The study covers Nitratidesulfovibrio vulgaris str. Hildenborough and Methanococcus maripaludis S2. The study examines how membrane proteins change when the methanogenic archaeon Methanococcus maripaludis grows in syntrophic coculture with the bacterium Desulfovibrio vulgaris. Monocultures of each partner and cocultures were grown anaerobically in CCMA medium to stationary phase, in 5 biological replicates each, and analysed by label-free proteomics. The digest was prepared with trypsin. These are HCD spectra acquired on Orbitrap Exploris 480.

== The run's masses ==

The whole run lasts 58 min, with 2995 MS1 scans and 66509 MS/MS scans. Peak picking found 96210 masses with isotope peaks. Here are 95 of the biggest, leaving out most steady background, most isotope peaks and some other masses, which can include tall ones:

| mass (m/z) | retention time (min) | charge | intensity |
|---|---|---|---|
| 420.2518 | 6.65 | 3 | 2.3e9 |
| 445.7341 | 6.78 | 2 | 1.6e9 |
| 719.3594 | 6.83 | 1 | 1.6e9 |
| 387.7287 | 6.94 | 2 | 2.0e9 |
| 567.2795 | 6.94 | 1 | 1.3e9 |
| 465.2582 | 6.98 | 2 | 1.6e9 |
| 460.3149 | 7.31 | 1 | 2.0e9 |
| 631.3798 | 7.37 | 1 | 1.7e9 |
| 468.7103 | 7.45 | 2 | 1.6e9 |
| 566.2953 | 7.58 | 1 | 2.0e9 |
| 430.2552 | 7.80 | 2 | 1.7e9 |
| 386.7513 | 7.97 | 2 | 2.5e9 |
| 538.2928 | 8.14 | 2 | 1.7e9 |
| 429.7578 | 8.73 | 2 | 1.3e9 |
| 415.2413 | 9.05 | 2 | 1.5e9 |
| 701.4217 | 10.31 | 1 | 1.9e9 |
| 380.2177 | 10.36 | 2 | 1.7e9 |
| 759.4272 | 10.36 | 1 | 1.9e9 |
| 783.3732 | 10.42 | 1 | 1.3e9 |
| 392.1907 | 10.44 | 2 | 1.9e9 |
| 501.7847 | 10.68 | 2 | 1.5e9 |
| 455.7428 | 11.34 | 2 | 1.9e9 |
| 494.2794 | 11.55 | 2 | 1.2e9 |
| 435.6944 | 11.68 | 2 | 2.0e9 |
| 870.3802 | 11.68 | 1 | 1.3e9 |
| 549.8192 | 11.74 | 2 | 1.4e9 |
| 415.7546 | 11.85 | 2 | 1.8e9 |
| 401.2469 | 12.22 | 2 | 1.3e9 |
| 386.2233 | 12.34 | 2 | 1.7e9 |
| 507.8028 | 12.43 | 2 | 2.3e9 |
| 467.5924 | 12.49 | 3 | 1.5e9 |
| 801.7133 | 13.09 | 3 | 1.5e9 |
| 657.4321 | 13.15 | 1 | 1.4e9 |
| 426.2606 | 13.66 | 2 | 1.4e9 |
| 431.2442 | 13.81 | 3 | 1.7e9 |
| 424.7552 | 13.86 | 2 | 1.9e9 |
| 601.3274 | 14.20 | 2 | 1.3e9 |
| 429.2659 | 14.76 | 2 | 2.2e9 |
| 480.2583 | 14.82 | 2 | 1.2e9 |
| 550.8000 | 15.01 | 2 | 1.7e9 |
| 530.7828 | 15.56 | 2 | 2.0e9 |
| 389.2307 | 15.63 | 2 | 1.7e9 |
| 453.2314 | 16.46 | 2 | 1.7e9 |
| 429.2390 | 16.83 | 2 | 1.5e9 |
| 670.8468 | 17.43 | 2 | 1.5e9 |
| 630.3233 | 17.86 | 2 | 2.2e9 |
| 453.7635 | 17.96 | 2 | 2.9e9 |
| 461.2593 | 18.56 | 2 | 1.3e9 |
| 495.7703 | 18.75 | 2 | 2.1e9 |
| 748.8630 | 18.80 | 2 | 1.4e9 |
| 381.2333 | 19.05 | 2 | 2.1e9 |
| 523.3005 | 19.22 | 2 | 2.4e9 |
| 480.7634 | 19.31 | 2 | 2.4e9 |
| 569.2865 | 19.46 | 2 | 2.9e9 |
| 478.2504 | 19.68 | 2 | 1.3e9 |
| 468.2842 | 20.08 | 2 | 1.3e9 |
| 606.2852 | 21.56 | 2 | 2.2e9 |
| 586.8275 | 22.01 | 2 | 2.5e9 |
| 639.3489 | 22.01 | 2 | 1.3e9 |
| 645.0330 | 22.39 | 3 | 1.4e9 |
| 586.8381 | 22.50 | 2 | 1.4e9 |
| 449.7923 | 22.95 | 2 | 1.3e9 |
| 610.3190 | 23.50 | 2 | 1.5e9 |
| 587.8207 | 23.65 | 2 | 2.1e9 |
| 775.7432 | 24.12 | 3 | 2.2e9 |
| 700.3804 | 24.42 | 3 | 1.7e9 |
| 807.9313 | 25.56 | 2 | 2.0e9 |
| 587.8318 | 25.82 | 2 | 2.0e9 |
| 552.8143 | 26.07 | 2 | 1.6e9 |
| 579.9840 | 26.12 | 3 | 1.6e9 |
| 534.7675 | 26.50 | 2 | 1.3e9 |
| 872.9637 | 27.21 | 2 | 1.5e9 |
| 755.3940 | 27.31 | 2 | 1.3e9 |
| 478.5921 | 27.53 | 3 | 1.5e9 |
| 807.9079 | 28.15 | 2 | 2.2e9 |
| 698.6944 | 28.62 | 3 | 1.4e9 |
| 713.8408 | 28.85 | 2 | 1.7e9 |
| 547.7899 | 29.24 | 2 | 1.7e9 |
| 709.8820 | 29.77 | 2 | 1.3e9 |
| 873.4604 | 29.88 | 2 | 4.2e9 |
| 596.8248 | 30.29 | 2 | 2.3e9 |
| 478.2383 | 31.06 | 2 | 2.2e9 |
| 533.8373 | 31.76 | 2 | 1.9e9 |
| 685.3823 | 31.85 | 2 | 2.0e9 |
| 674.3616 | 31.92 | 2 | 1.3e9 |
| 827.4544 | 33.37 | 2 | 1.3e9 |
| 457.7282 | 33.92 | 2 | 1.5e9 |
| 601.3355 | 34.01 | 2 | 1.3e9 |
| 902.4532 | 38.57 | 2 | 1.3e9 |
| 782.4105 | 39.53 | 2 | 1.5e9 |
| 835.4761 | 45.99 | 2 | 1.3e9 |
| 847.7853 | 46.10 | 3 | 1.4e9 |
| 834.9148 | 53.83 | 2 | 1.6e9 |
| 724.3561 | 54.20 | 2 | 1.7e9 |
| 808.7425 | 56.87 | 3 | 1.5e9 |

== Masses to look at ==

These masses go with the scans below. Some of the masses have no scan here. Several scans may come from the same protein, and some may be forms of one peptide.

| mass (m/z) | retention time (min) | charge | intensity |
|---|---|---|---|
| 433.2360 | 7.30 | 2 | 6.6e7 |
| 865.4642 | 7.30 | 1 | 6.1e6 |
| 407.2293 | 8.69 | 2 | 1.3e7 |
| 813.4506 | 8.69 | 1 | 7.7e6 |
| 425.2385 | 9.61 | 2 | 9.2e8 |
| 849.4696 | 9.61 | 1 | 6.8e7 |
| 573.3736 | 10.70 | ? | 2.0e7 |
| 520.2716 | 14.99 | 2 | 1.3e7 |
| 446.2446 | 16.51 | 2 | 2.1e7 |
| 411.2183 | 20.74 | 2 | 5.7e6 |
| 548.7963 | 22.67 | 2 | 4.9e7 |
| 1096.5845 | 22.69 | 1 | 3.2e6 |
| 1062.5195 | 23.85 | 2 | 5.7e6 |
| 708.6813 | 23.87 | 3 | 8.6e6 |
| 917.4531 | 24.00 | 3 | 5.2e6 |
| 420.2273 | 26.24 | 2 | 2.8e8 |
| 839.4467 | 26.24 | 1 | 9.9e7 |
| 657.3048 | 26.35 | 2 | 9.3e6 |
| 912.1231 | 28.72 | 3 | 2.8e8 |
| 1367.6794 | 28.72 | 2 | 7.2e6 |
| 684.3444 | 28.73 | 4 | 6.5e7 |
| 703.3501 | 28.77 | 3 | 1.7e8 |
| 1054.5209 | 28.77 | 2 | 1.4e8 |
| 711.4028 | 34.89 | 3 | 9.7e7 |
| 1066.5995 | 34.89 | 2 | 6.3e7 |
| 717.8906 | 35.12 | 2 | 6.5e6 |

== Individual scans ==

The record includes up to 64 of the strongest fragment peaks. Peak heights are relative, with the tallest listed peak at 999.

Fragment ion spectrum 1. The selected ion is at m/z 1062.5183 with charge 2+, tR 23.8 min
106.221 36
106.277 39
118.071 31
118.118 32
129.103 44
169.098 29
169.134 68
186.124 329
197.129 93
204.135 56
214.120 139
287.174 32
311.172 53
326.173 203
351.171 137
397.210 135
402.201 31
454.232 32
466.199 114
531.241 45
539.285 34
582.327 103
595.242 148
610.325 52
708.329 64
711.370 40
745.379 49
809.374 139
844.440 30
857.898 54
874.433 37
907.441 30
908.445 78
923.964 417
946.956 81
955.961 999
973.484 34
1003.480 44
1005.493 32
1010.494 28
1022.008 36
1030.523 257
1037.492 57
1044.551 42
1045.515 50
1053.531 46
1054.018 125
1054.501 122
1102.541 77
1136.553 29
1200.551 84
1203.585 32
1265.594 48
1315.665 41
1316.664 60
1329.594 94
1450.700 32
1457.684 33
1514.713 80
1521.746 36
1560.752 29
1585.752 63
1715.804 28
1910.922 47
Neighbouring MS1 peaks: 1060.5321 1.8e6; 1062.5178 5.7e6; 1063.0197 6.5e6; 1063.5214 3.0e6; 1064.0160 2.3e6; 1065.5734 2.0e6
Top hit: NVPVEAGKEYEVTIEDM[Oxidation]GK [secure]
From: TRAM domain-containing protein (MMP0076, Q6M142, Methanococcus maripaludis)
Peak assignments:
  129.10 y1-H2O
  169.13 VP-CO internal
  186.12 a2
  197.13 VP internal
  204.14 y2
  214.12 b2
  287.17 y3-CH4SO
  311.17 b3
  326.17 PVE internal
  351.17 y3
  397.21 PVEA internal
  402.20 y4-CH4SO
  454.23 b9-NH3^2+
  466.20 y4
  531.24 y5-CH4SO
  539.29 b5
  582.33 a6
  595.24 y5
  610.33 b6
  708.33 y6
  745.38 y7-CH4SO
  809.37 y7
  844.44 y8-CH4SO
  857.90 y15^2+
  907.44 y16^2+
  908.45 y8
  923.96 y17-CH4SO^2+
  946.96 y17-H2O^2+
  955.96 y17^2+
  973.48 y9-CH4SO
  1005.49 y18^2+
  1030.52 parent-CH4SO^2+
  1037.49 y9
  1136.55 y10-CH4SO
  1200.55 y10
  1265.59 y11-CH4SO
  1315.67 b12
  1316.66 b12 iso1
  1329.59 y11
  1457.68 y12
  1514.71 y13
  1521.75 y14-CH4SO
  1585.75 y14
  1910.92 y17

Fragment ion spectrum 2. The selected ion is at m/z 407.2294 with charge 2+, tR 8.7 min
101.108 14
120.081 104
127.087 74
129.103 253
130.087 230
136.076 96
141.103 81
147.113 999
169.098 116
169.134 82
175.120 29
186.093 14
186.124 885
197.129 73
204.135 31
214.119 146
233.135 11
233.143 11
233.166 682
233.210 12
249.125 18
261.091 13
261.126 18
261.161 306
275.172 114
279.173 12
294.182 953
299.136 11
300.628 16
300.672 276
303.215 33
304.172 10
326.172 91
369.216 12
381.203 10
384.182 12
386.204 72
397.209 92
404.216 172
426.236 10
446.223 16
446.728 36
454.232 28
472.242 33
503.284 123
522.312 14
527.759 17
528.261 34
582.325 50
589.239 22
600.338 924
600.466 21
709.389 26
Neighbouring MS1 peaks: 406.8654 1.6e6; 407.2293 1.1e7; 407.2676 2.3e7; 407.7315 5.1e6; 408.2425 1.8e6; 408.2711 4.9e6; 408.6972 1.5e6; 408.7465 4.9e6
Against scan 1, this peptide measures about 1310.58 Da lighter. The peaks in common include that scan's b2 and y2. Moved by the same mass, divided by the ion's charge: that scan's y14 to 275.17 (y3 here), y17 to 600.34 (y6 here), y17^2+ to 300.67 (y6^2+ here).
Top hit: NVPVEAGK [secure]
From: TRAM domain-containing protein (MMP0076, Q6M142, Methanococcus maripaludis)
Peak assignments:
  101.11 K immonium
  129.10 y1-H2O
  130.09 y1-NH3
  147.11 y1
  169.13 VP-CO internal
  186.12 a2
  197.13 VP internal
  204.14 y2
  214.12 b2
  275.17 y3
  300.67 y6^2+
  326.17 PVE internal
  386.20 y4-H2O
  397.21 PVEA internal
  404.22 y4
  454.23 PVEAG internal
  503.28 y5
  582.33 y6-H2O
  600.34 y6

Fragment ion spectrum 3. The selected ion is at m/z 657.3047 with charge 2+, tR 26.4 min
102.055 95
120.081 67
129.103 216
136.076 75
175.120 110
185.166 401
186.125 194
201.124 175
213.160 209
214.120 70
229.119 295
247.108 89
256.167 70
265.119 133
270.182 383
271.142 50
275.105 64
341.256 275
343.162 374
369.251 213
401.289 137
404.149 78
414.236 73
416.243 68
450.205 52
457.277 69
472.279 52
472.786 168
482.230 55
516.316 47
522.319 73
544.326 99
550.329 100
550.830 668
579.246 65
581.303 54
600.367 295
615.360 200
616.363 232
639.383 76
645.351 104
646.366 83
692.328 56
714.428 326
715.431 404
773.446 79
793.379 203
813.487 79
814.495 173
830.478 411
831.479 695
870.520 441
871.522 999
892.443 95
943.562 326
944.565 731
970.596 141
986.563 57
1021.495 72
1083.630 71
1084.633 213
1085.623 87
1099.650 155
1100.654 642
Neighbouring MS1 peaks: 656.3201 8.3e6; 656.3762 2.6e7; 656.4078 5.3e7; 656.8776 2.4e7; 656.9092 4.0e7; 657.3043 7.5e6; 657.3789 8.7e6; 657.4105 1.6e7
Top hit: EYEVTIEDMGK [probable]
From: TRAM domain-containing protein (MMP0076, Q6M142, Methanococcus maripaludis)
Peak assignments:
  102.06 a1
  129.10 y1-H2O
  136.08 Y immonium
  186.13 y2-H2O
  265.12 a2
  275.11 b2-H2O
  404.15 b3-H2O
  450.21 y4
  579.25 y5
  692.33 y6
  793.38 y7
  892.44 y8
  1021.50 y9
Probable second peptide in the scan: LVGVIGKEDLLR, 2+, precursor 656.41. Ions: y1 175.12, b2 213.16, b3 270.18, b4 369.25, y3 401.29, y4 516.32, y7 830.48, y8 943.56, y10 1099.65

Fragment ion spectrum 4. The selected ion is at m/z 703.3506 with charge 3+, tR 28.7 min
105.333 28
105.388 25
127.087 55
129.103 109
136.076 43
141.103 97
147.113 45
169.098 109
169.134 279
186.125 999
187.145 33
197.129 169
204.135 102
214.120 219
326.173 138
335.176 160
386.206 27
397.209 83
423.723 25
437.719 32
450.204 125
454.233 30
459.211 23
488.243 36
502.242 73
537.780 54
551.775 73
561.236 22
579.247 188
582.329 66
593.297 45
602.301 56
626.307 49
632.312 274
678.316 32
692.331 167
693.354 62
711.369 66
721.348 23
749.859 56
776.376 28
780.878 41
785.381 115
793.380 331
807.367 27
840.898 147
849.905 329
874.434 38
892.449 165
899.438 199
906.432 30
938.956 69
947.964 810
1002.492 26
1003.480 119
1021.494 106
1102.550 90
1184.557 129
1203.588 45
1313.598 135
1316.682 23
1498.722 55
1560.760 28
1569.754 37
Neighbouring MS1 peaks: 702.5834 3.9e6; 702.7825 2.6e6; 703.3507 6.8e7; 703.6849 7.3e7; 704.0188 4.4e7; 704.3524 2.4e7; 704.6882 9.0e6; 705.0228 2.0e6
Compared with scan 1, the neutral mass is about 15.99 Da lighter. Shared peaks include that scan's b2 and y2. Shifted by that mass: scan 1's y3 to 335.18, y4 to 450.20, y5 to 579.25, y6 to 692.33, y7 to 793.38.
Top hit: NVPVEAGKEYEVTIEDMGK [secure]
From: TRAM domain-containing protein (MMP0076, Q6M142, Methanococcus maripaludis)
Peak assignments:
  129.10 y1-H2O
  136.08 Y immonium
  147.11 y1
  169.13 VP-CO internal
  186.13 a2
  197.13 VP internal
  204.14 y2
  214.12 b2
  326.17 PVE internal
  335.18 y3
  386.21 EAGK internal
  397.21 PVEA internal
  437.72 y8-H2O^2+
  450.20 y4
  454.23 b9-NH3^2+
  459.21 TIED internal
  502.24 y9-H2O^2+
  561.24 y5-H2O
  579.25 y5
  582.33 PVEAGK internal
  593.30 b6-NH3
  632.31 y17^3+
  692.33 y6
  721.35 y12^2+
  749.86 y13^2+
  776.38 y14-H2O^2+
  785.38 y14^2+
  793.38 y7
  840.90 y15-H2O^2+
  849.91 y15^2+
  874.43 y8-H2O
  892.45 y8
  899.44 y16^2+
  938.96 y17-H2O^2+
  947.96 y17^2+
  1003.48 y9-H2O
  1021.49 y9
  1184.56 y10
  1313.60 y11
  1498.72 y13
  1569.75 y14

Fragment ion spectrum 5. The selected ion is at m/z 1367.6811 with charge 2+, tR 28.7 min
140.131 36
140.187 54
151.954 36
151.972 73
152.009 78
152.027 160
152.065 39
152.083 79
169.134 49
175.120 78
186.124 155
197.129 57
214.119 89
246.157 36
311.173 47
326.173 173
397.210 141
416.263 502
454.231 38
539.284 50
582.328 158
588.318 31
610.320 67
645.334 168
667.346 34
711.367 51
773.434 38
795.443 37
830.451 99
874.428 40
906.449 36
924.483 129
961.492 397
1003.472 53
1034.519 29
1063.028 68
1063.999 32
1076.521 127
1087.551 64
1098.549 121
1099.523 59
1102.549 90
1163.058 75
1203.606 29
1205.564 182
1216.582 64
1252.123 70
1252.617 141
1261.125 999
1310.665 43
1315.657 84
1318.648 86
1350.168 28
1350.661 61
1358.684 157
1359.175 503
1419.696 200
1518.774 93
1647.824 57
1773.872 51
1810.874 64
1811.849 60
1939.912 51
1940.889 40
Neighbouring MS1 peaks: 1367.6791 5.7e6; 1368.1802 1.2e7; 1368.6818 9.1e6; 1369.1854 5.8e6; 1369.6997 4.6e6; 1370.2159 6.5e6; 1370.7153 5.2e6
Relative to scan 4, the neutral mass is about 626.32 Da heavier. The peaks in common include that scan's b2. Moved by the same mass: scan 4's y1 to 773.43 (y8 here), y2 to 830.45 (y9 here), y3 to 961.49 (y10 here), y4 to 1076.52 (y11 here), y5 to 1205.56 (y12 here).
Top hit: NVPVEAGKEYEVTIEDMGKGGDGIAR [secure]
From: TRAM domain-containing protein (MMP0076, Q6M142, Methanococcus maripaludis)
Peak assignments:
  169.13 VP-CO internal
  175.12 y1
  186.12 a2
  197.13 VP internal
  214.12 b2
  246.16 y2
  311.17 b3
  326.17 PVE internal
  397.21 PVEA internal
  416.26 y4
  454.23 PVEAG internal
  539.28 b5
  582.33 a6
  588.32 y6
  610.32 b6
  645.33 y7
  667.35 b7
  773.43 y8
  795.44 b8
  830.45 y9
  924.48 b9
  961.49 y10
  1034.52 y19^2+
  1063.03 y20^2+
  1076.52 y11
  1087.55 b10
  1098.55 y21^2+
  1102.55 b21^2+
  1163.06 y22^2+
  1203.61 y23-H2O^2+
  1205.56 y12
  1216.58 b11
  1252.12 y24-H2O^2+
  1252.62 y24-NH3^2+
  1261.13 y24^2+
  1310.67 y25^2+
  1315.66 b12
  1318.65 y13
  1358.68 parent-H2O^2+
  1359.18 parent-NH3^2+
  1419.70 y14
  1518.77 y15
  1647.82 y16
  1773.87 b16
  1810.87 y17
  1939.91 y18

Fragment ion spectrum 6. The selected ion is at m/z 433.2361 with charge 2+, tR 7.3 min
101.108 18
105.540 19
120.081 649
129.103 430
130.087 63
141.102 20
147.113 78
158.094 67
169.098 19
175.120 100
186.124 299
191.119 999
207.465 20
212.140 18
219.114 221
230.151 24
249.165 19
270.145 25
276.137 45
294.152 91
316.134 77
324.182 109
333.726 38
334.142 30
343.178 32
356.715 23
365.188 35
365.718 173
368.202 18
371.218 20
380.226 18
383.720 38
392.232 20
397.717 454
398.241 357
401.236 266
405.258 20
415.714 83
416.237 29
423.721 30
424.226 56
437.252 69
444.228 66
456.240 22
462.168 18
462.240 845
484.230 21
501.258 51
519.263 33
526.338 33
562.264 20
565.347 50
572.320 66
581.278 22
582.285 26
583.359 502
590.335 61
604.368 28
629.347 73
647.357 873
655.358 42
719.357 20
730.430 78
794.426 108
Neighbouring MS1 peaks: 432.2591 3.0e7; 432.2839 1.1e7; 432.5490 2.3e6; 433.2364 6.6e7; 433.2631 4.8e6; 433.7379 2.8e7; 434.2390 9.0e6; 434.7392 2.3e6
Top hit: AFGKPAM[Oxidation]K [secure]
From: TRAM domain-containing protein (MMP0076, Q6M142, Methanococcus maripaludis)
Peak assignments:
  101.11 K immonium
  120.08 F immonium
  129.10 y1-H2O
  130.09 y1-NH3
  141.10 PA-CO internal
  147.11 y1
  169.10 PA internal
  186.12 GK internal
  191.12 a2
  219.11 b2
  230.15 y2-CH4SO
  276.14 b3
  294.15 y2
  316.13 PAM[Oxidation] internal
  324.18 y6^2+
  365.19 y3
  365.72 y7-CH4SO^2+
  397.72 y7^2+
  398.24 y4-CH4SO
  401.24 parent-CH4SO^2+
  424.23 parent-H2O^2+
  444.23 y4-H2O
  462.24 y4
  526.34 y5-CH4SO
  572.32 b6
  583.36 y6-CH4SO
  590.34 y5
  647.36 y6
  655.36 b7-CH4SO
  719.36 b7
  730.43 y7-CH4SO
  794.43 y7

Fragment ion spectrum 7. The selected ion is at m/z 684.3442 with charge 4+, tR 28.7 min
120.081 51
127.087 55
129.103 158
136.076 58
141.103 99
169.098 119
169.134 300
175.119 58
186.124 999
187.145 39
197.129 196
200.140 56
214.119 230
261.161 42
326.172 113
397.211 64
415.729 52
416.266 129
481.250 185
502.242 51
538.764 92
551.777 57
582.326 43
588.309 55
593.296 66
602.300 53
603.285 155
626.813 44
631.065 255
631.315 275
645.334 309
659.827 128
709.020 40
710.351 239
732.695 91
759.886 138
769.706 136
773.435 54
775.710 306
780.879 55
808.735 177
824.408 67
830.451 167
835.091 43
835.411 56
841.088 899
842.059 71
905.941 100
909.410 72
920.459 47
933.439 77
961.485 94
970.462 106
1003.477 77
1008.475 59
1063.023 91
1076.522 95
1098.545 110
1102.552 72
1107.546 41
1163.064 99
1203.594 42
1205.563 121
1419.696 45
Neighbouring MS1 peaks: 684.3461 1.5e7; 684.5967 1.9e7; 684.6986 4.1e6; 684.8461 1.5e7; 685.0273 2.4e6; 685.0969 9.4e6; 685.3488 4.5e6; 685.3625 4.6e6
Same neutral mass as scan 5, at another charge and at about the same time. The peaks in common include scan 5's y9, y10, y11, y12, y14, y20^2+, y21^2+ and y22^2+.
Top hit: NVPVEAGKEYEVTIEDMGKGGDGIAR [secure]
From: TRAM domain-containing protein (MMP0076, Q6M142, Methanococcus maripaludis)
Peak assignments:
  136.08 Y immonium
  169.13 VP-CO internal
  175.12 y1
  186.12 a2
  197.13 VP internal
  214.12 b2
  326.17 PVE internal
  397.21 PVEA internal
  415.73 y9^2+
  416.27 y4
  481.25 y10^2+
  538.76 y11^2+
  582.33 PVEAGK internal
  588.31 y6
  593.30 b6-NH3
  603.29 y12^2+
  631.07 y24^4+
  631.32 y24^4+ iso1
  645.33 y7
  659.83 y13^2+
  709.02 y20^3+
  710.35 y14^2+
  732.70 y21^3+
  759.89 y15^2+
  773.44 y8
  775.71 y22^3+
  808.74 y23^3+
  824.41 y16^2+
  830.45 y9
  841.09 y24^3+
  905.94 y17^2+
  961.49 y10
  970.46 y18^2+
  1063.02 y20^2+
  1076.52 y11
  1098.55 y21^2+
  1163.06 y22^2+
  1203.59 y23-H2O^2+
  1205.56 y12
  1419.70 y14

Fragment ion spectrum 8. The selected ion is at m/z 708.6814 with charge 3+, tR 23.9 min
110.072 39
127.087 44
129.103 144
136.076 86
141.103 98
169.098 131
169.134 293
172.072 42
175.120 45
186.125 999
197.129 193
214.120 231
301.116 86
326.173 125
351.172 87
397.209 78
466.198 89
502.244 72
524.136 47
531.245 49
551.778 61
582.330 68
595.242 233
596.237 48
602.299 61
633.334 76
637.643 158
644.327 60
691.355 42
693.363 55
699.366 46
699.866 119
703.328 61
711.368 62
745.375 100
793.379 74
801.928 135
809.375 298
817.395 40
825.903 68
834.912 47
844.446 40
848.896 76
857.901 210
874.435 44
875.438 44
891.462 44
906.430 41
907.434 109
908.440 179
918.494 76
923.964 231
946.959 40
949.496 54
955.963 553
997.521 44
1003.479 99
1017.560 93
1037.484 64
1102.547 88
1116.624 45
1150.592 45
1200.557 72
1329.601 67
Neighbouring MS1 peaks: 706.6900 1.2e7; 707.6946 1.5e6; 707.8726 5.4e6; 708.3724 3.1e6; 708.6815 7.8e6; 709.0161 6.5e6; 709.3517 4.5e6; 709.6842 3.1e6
The same neutral mass as scan 1, in a different charge state and at about the same time. Recurring here: scan 1's y7, y8, y9, y10, y11, y15^2+, y16^2+ and y17^2+.
Top hit: NVPVEAGKEYEVTIEDM[Oxidation]GK [secure]
From: TRAM domain-containing protein (MMP0076, Q6M142, Methanococcus maripaludis)
Peak assignments:
  129.10 y1-H2O
  136.08 Y immonium
  169.13 VP-CO internal
  186.13 a2
  197.13 VP internal
  214.12 b2
  326.17 PVE internal
  351.17 y3
  397.21 PVEA internal
  466.20 y4
  531.25 y5-CH4SO
  582.33 PVEAGK internal
  595.24 y5
  637.64 y17^3+
  644.33 y6-CH4SO
  745.38 y7-CH4SO
  793.38 y14^2+
  809.38 y7
  825.90 y15-CH4SO^2+
  844.45 y8-CH4SO
  848.90 y15-H2O^2+
  857.90 y15^2+
  875.44 y16-CH4SO^2+
  907.43 y16^2+
  908.44 y8
  923.96 y17-CH4SO^2+
  946.96 y17-H2O^2+
  955.96 y17^2+
  1037.48 y9
  1200.56 y10
  1329.60 y11

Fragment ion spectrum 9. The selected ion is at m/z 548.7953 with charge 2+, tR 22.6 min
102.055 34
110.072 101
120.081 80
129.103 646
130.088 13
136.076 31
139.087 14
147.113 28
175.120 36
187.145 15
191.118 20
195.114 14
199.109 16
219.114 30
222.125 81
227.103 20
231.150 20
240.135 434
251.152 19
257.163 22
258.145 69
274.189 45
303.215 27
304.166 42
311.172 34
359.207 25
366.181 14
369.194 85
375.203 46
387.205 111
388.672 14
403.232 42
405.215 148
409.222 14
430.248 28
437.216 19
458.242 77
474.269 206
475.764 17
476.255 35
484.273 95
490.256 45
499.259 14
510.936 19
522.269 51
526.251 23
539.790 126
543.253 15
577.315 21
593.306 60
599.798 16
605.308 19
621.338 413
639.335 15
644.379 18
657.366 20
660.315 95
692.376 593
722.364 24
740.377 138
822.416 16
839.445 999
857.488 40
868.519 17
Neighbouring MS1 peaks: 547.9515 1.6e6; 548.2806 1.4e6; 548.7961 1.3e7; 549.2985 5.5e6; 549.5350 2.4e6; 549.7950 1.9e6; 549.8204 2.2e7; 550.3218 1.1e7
Top hit: EKFAFAERV [secure]
From: TRAM domain-containing protein (MMP0076, Q6M142, Methanococcus maripaludis)
Peak assignments:
  102.06 a1
  120.08 F immonium
  191.12 FA-CO internal
  219.11 FA internal
  240.14 b2-H2O
  257.16 y2-NH3
  258.15 b2
  274.19 y2
  311.17 y5^2+
  366.18 FAF internal
  387.21 b3-H2O
  403.23 y3
  405.22 b3
  458.24 b4-H2O
  474.27 y4
  475.76 y8-NH3^2+
  476.26 b4
  484.27 y8^2+
  490.26 b8^2+
  539.79 parent-H2O^2+
  605.31 b5-H2O
  621.34 y5
  692.38 y6
  822.42 y7-NH3
  839.45 y7

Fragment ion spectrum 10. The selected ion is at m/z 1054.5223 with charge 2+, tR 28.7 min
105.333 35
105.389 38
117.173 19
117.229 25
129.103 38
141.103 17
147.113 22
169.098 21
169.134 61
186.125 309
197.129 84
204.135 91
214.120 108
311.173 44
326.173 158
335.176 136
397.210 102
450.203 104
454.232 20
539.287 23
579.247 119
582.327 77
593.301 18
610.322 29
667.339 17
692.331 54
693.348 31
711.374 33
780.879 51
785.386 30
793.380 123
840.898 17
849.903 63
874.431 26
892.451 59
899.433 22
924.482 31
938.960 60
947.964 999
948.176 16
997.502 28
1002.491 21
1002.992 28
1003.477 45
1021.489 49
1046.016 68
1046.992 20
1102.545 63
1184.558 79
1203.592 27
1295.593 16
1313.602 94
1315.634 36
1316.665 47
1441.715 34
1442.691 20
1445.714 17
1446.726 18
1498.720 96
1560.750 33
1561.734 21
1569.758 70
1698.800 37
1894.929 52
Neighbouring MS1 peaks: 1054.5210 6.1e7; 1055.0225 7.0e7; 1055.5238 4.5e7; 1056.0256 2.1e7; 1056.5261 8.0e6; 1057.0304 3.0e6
The same neutral mass as scan 4, in a different charge state and at about the same time. The peaks in common include that scan's y10, y11, y13, y14, y14^2+, y15^2+, y16^2+ and y17^2+.
Top hit: NVPVEAGKEYEVTIEDMGK [secure]
From: TRAM domain-containing protein (MMP0076, Q6M142, Methanococcus maripaludis)
Peak assignments:
  129.10 y1-H2O
  147.11 y1
  169.13 VP-CO internal
  186.13 a2
  197.13 VP internal
  204.14 y2
  214.12 b2
  311.17 b3
  326.17 PVE internal
  335.18 y3
  397.21 PVEA internal
  450.20 y4
  454.23 b9-NH3^2+
  539.29 b5
  579.25 y5
  582.33 a6
  593.30 b6-NH3
  610.32 b6
  667.34 b7
  692.33 y6
  785.39 y14^2+
  793.38 y7
  840.90 y15-H2O^2+
  849.90 y15^2+
  874.43 y8-H2O
  892.45 y8
  899.43 y16^2+
  924.48 b9
  938.96 y17-H2O^2+
  947.96 y17^2+
  997.50 y18^2+
  1003.48 y9-H2O
  1021.49 y9
  1046.02 parent-NH3^2+
  1184.56 y10
  1295.59 y11-H2O
  1313.60 y11
  1498.72 y13
  1569.76 y14
  1698.80 y15
  1894.93 y17

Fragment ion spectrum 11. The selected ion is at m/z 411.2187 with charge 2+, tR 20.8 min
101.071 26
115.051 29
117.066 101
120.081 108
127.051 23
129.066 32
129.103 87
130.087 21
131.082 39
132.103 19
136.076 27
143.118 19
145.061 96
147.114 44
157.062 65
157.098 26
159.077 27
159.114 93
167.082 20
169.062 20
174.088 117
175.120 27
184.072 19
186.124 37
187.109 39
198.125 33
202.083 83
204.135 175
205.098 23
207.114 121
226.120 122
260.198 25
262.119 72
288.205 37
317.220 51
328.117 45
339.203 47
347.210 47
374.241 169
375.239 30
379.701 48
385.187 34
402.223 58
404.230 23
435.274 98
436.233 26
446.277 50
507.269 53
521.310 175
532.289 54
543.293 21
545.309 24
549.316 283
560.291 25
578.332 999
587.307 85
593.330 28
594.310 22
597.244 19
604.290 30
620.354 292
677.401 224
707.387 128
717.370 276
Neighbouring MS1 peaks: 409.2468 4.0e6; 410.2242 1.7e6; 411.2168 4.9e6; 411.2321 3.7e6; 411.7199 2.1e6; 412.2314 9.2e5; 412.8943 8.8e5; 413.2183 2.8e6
Top hit: NSANFRI [secure]
From: Ribulose-phosphate 3-epimerase (rpe, Q6LY77, Methanococcus maripaludis)
Peak assignments:
  120.08 F immonium
  132.10 y1
  174.09 a2
  184.07 b2-H2O
  202.08 b2
  288.21 y2
  435.27 y3
  532.29 y4-NH3
  549.32 y4
  620.35 y5
  707.39 y6
Probable second peptide in the scan: GSVGFGLGK, 2+, precursor 411.23. Ions: b2 145.06, y1 147.11, y2 204.14, y3 317.22, y4 374.24, y5 521.31, y6 578.33, y7 677.40

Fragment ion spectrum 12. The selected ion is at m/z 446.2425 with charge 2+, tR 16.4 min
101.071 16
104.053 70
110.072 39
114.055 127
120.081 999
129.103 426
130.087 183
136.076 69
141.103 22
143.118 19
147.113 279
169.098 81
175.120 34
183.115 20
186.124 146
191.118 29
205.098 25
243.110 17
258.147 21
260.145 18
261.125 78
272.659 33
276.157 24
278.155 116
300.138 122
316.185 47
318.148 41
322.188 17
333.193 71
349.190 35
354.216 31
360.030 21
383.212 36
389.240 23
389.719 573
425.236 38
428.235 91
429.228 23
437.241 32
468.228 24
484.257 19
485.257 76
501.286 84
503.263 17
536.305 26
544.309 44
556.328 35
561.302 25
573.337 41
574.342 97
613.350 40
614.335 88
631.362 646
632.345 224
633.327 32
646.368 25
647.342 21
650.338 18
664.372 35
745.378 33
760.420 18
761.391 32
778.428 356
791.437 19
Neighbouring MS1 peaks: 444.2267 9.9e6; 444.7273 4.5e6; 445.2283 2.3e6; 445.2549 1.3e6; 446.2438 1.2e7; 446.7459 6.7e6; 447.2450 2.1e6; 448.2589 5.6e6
Top hit: [Acetyl]-AFGKPAMK [secure]
From: TRAM domain-containing protein (MMP0076, Q6M142, Methanococcus maripaludis)
Peak assignments:
  104.05 M immonium
  114.06 b1
  120.08 F immonium
  129.10 y1-H2O
  130.09 y1-NH3
  141.10 PA-CO internal
  147.11 y1
  169.10 PA internal
  186.12 GK internal
  205.10 FG internal
  260.15 y2-H2O
  261.13 b2
  278.16 y2
  300.14 b3-H2O
  316.19 y6^2+
  318.15 b3
  333.19 FGK internal
  349.19 y3
  354.22 GKPA internal
  389.72 y7^2+
  428.24 b4-H2O
  437.24 parent-H2O^2+
  574.34 y5
  614.34 b6
  631.36 y6
  745.38 b7
  778.43 y7

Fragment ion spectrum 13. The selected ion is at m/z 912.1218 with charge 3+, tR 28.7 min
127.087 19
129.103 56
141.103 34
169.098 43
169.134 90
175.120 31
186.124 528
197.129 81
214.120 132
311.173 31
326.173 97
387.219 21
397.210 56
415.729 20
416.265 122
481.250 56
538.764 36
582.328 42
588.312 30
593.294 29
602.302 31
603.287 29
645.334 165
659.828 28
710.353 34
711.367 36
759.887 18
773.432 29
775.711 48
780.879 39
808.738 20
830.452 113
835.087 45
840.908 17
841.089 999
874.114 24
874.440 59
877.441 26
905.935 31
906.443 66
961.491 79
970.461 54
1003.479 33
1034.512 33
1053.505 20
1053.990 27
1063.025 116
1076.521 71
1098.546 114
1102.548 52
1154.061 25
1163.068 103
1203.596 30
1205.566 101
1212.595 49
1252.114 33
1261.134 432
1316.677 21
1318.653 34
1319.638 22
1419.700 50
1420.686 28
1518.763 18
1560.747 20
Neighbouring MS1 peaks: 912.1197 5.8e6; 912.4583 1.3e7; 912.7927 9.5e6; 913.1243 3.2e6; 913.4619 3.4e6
The same neutral mass as scan 5, in a different charge state and at about the same time. The peaks in common include that scan's y13, y14, y15, y19^2+, y20^2+, y21^2+, y22^2+ and y24^2+.
Top hit: NVPVEAGKEYEVTIEDMGKGGDGIAR [secure]
From: TRAM domain-containing protein (MMP0076, Q6M142, Methanococcus maripaludis)
Peak assignments:
  169.13 VP-CO internal
  175.12 y1
  186.12 a2
  197.13 VP internal
  214.12 b2
  311.17 b3
  326.17 PVE internal
  387.22 y8^2+
  397.21 PVEA internal
  415.73 y9^2+
  416.27 y4
  481.25 y10^2+
  538.76 y11^2+
  582.33 PVEAGK internal
  588.31 y6
  593.29 b6-NH3
  603.29 y12^2+
  645.33 y7
  659.83 y13^2+
  710.35 y14^2+
  759.89 y15^2+
  773.43 y8
  808.74 y23^3+
  830.45 y9
  841.09 y24^3+
  905.94 y17^2+
  906.44 parent-NH3^3+
  961.49 y10
  970.46 y18^2+
  1034.51 y19^2+
  1063.03 y20^2+
  1076.52 y11
  1098.55 y21^2+
  1154.06 y22-H2O^2+
  1163.07 y22^2+
  1203.60 y23-H2O^2+
  1205.57 y12
  1212.60 y23^2+
  1252.11 y24-H2O^2+
  1261.13 y24^2+
  1318.65 y13
  1419.70 y14
  1518.76 y15

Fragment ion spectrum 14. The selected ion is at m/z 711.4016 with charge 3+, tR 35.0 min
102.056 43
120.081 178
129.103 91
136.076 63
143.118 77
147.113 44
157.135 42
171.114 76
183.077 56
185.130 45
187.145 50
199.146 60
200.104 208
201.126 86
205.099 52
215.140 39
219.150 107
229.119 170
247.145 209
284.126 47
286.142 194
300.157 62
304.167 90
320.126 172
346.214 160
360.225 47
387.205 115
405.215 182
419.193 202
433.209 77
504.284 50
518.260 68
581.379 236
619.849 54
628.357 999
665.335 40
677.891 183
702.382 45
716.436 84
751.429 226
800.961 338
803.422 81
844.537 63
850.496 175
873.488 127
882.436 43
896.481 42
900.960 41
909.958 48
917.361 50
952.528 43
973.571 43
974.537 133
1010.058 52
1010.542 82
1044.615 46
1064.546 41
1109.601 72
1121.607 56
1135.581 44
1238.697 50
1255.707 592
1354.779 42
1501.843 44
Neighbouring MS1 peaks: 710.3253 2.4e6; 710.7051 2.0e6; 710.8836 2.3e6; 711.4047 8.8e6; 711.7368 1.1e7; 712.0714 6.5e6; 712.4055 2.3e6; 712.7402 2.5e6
Top hit: IDGFVVFVPNAEKGSVINVK [secure]
From: TRAM domain-containing protein (MMP0076, Q6M142, Methanococcus maripaludis)
Peak assignments:
  102.06 E immonium
  120.08 F immonium
  129.10 y1-H2O
  147.11 y1
  199.15 VV internal
  201.13 a2
  205.10 GF internal
  219.15 FV-CO internal
  229.12 b2
  247.15 FV internal
  286.14 b3
  304.17 GFV internal
  320.13 DGF internal
  346.21 FVV internal
  360.23 y3
  405.22 a4
  419.19 DGFV internal
  433.21 b4
  619.85 y12-NH3^2+
  628.36 y12^2+
  677.89 y13^2+
  716.44 y7
  751.43 y14^2+
  800.96 y15^2+
  844.54 y8
  850.50 y16^2+
  952.53 y18^2+
  973.57 y9
  974.54 b9
  1010.06 y19^2+
  1044.62 y10
  1238.70 y12-NH3
  1255.71 y12
  1354.78 y13
  1501.84 y14
Probable second peptide in the scan: GLEFTYEPPVLR, 2+, precursor 710.88. Ions: b2 171.11, b3 300.16, y5 581.38, y7 873.49, y9 1121.61

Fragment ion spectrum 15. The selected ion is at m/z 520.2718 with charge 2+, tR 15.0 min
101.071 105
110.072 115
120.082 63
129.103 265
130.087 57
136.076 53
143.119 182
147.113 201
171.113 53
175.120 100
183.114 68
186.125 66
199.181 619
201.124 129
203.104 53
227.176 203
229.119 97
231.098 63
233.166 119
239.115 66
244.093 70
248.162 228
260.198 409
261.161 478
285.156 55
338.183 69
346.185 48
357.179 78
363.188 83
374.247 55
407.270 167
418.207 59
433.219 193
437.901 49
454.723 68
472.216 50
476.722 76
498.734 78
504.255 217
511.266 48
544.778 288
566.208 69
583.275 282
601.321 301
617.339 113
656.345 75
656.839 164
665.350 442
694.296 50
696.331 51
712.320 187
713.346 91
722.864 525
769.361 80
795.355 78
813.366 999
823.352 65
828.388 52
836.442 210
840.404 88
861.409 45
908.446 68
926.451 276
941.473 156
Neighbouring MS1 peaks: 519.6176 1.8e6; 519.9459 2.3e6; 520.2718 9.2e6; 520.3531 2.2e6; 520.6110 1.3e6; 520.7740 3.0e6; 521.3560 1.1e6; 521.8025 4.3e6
Top hit: ILTEGYDTK [secure]
From: Ribulose-phosphate 3-epimerase (rpe, Q6LY77, Methanococcus maripaludis)
Peak assignments:
  129.10 y1-H2O
  130.09 y1-NH3
  136.08 Y immonium
  147.11 y1
  199.18 a2
  227.18 b2
  248.16 y2
  363.19 y3
  454.72 y8-H2O^2+
  511.27 parent-H2O^2+
  583.28 y5
  712.32 y6
  795.36 y7-H2O
  813.37 y7
  908.45 y8-H2O
  926.45 y8

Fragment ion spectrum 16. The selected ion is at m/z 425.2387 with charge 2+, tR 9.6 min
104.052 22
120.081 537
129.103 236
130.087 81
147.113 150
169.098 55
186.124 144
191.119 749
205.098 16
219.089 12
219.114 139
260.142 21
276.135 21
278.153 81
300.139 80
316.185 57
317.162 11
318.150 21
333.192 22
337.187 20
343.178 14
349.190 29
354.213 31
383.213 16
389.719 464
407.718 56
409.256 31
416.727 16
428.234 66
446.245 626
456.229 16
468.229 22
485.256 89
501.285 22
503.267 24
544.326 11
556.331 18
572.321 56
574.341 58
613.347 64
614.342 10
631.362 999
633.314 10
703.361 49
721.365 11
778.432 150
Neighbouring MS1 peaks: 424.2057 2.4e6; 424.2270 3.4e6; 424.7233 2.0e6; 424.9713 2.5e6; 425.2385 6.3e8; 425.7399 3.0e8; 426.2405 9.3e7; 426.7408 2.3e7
Compared with scan 6, this peptide measures about 15.99 Da lighter. The peaks in common include that scan's b2, b3, b6 and y1. Shifted by that mass: scan 6's b7 to 703.36, y2 to 278.15, y3 to 349.19, y4 to 446.25, y5 to 574.34.
Top hit: AFGKPAMK [secure]
From: TRAM domain-containing protein (MMP0076, Q6M142, Methanococcus maripaludis)
Peak assignments:
  104.05 M immonium
  120.08 F immonium
  129.10 y1-H2O
  130.09 y1-NH3
  147.11 y1
  169.10 PA internal
  186.12 GK internal
  191.12 a2
  205.10 FG internal
  219.11 b2
  260.14 y2-H2O
  276.14 b3
  278.15 y2
  300.14 PAM internal
  316.19 y6^2+
  333.19 FGK internal
  343.18 b7-H2O^2+
  349.19 y3
  354.21 GKPA internal
  389.72 y7^2+
  416.73 parent-NH3^2+
  428.23 y4-H2O
  446.25 y4
  501.29 b5
  544.33 a6
  572.32 b6
  574.34 y5
  631.36 y6
  703.36 b7
  778.43 y7

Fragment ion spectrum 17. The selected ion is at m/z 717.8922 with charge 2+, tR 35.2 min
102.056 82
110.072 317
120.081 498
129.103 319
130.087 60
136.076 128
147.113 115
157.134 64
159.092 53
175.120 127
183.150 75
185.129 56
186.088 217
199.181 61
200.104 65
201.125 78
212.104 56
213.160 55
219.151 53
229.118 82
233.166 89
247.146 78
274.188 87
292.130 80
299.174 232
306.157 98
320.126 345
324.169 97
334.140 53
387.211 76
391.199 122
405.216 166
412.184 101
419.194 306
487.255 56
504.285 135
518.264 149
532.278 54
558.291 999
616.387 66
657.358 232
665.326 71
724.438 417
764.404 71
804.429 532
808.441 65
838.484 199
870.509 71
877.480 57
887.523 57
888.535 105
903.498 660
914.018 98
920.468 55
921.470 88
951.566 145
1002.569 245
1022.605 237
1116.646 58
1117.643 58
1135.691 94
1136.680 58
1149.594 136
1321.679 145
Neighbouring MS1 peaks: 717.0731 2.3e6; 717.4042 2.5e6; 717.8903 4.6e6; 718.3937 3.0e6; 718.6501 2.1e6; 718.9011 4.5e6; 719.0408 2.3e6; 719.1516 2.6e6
Compared with scan 14, the neutral mass is about 697.41 Da lighter. The peaks in common include that scan's b2 and y1. Shifted by that mass: that scan's y12 to 558.29 (y5 here), y13 to 657.36 (y6 here), y14 to 804.43 (y7 here).
Top hit: IDGFVVFVPNAEK [secure]
From: TRAM domain-containing protein (MMP0076, Q6M142, Methanococcus maripaludis)
Peak assignments:
  102.06 E immonium
  120.08 F immonium
  129.10 y1-H2O
  130.09 y1-NH3
  147.11 y1
  201.13 a2
  229.12 b2
  320.13 DGF internal
  412.18 PNAE internal
  419.19 DGFV internal
  504.29 a5
  532.28 b5
  558.29 y5
  657.36 y6
  804.43 y7
  877.48 b8
  903.50 y8
  1002.57 y9
  1321.68 y12

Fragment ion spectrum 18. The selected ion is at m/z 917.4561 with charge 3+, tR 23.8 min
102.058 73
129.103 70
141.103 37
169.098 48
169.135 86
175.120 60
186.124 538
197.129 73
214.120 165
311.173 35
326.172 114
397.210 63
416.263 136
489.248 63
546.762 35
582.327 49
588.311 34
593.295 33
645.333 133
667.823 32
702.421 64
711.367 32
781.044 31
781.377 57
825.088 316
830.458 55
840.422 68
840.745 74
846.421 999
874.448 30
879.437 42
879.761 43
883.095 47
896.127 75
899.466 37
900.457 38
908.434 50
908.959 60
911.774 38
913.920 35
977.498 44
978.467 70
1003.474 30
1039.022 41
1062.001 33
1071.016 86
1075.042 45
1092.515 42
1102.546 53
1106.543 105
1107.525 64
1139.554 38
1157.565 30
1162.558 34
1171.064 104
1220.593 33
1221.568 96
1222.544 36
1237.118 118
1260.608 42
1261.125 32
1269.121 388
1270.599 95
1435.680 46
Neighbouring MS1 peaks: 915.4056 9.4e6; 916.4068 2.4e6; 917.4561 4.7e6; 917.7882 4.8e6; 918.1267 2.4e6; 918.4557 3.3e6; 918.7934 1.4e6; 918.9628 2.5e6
Relative to scan 7, the neutral mass is about 16.00 Da heavier. The peaks in common include that scan's b2, y1, y4, y6, y7 and y9. Moved by the same mass, divided by the ion's charge: scan 7's y10 to 977.50, y10^2+ to 489.25, y11 to 1092.52, y11^2+ to 546.76, y12 to 1221.57.
Top hit: NVPVEAGKEYEVTIEDM[Oxidation]GKGGDGIAR [secure]
From: TRAM domain-containing protein (MMP0076, Q6M142, Methanococcus maripaludis)
Peak assignments:
  169.14 VP-CO internal
  175.12 y1
  186.12 a2
  197.13 VP internal
  214.12 b2
  311.17 b3
  326.17 PVE internal
  397.21 PVEA internal
  416.26 y4
  489.25 y10^2+
  546.76 y11^2+
  582.33 PVEAGK internal
  588.31 y6
  593.30 b6-NH3
  645.33 y7
  667.82 y13^2+
  830.46 y9
  846.42 y24^3+
  879.44 y25^3+
  911.77 parent-NH3^3+
  977.50 y10
  978.47 y18^2+
  1039.02 y20-CH4SO^2+
  1062.00 y20-H2O^2+
  1071.02 y20^2+
  1092.52 y11
  1106.54 y21^2+
  1157.57 y12-CH4SO
  1162.56 y22-NH3^2+
  1171.06 y22^2+
  1220.59 y23^2+
  1221.57 y12
  1237.12 y24-CH4SO^2+
  1260.61 y24-NH3^2+
  1269.12 y24^2+
  1435.68 y14

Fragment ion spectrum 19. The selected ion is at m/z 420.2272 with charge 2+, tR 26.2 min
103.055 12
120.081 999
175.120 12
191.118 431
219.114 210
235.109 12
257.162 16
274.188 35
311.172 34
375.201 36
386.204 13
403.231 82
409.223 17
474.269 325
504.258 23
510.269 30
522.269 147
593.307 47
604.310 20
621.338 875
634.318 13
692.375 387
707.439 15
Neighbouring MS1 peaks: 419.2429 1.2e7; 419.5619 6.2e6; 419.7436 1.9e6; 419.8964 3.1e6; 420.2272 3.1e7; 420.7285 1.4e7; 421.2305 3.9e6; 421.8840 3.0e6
Against scan 9, this peptide measures about 257.14 Da lighter. Recurring here: scan 9's y2, y3, y4, y5, y5^2+ and y6. Moved by the same mass: scan 9's b4 to 219.11 (b2 here).
Top hit: FAFAERV [secure]
From: TRAM domain-containing protein (MMP0076, Q6M142, Methanococcus maripaludis)
Peak assignments:
  120.08 F immonium
  191.12 a2
  219.11 b2
  257.16 y2-NH3
  274.19 y2
  311.17 y5^2+
  386.20 y3-NH3
  403.23 y3
  474.27 y4
  504.26 FAER internal
  604.31 y5-NH3
  621.34 y5
  692.38 y6

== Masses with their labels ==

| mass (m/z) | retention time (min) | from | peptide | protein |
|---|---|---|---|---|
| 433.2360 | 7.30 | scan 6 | AFGKPAM[Oxidation]K | TRAM domain-containing protein (Q6M142) |
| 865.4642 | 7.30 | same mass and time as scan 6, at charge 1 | AFGKPAM[Oxidation]K | TRAM domain-containing protein (Q6M142) |
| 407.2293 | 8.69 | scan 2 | NVPVEAGK | TRAM domain-containing protein (Q6M142) |
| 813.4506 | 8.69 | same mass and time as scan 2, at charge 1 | NVPVEAGK | TRAM domain-containing protein (Q6M142) |
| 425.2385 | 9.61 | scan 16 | AFGKPAMK | TRAM domain-containing protein (Q6M142) |
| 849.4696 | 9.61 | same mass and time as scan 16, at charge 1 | AFGKPAMK | TRAM domain-containing protein (Q6M142) |
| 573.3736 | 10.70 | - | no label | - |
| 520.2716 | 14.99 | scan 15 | ILTEGYDTK | rpe |
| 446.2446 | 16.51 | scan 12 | [Acetyl]-AFGKPAMK | TRAM domain-containing protein (Q6M142) |
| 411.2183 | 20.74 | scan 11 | NSANFRI | rpe |
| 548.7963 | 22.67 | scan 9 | EKFAFAERV | TRAM domain-containing protein (Q6M142) |
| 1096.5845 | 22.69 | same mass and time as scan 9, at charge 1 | EKFAFAERV | TRAM domain-containing protein (Q6M142) |
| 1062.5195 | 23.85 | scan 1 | NVPVEAGKEYEVTIEDM[Oxidation]GK | TRAM domain-containing protein (Q6M142) |
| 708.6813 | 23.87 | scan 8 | NVPVEAGKEYEVTIEDM[Oxidation]GK | TRAM domain-containing protein (Q6M142) |
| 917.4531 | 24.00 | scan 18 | NVPVEAGKEYEVTIEDM[Oxidation]GKGGDGIAR | TRAM domain-containing protein (Q6M142) |
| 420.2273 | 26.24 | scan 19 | FAFAERV | TRAM domain-containing protein (Q6M142) |
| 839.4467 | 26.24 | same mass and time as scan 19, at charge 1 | FAFAERV | TRAM domain-containing protein (Q6M142) |
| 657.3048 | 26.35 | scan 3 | EYEVTIEDMGK | TRAM domain-containing protein (Q6M142) |
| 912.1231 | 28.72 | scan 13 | NVPVEAGKEYEVTIEDMGKGGDGIAR | TRAM domain-containing protein (Q6M142) |
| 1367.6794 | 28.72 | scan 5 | NVPVEAGKEYEVTIEDMGKGGDGIAR | TRAM domain-containing protein (Q6M142) |
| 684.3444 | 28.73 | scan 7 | NVPVEAGKEYEVTIEDMGKGGDGIAR | TRAM domain-containing protein (Q6M142) |
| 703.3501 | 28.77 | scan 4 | NVPVEAGKEYEVTIEDMGK | TRAM domain-containing protein (Q6M142) |
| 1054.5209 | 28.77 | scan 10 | NVPVEAGKEYEVTIEDMGK | TRAM domain-containing protein (Q6M142) |
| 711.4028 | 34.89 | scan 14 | IDGFVVFVPNAEKGSVINVK | TRAM domain-containing protein (Q6M142) |
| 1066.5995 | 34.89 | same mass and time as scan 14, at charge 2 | IDGFVVFVPNAEKGSVINVK | TRAM domain-containing protein (Q6M142) |
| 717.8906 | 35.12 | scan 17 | IDGFVVFVPNAEK | TRAM domain-containing protein (Q6M142) |

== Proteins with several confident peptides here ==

- Scans 1, 2, 3, 4, 5, 6, 7, 8, 9, 10, 12, 13, 14, 16, 17, 18 and 19: 9 peptides of TRAM domain-containing protein (MMP0076, Q6M142, Methanococcus maripaludis). These scans cover residues 2-55 and 61-69 of its 69 residues.
- Scans 11 and 15: 2 peptides of Ribulose-phosphate 3-epimerase (rpe, Q6LY77, Methanococcus maripaludis). These scans cover residues 161-169 and 213-219 of its 219 residues.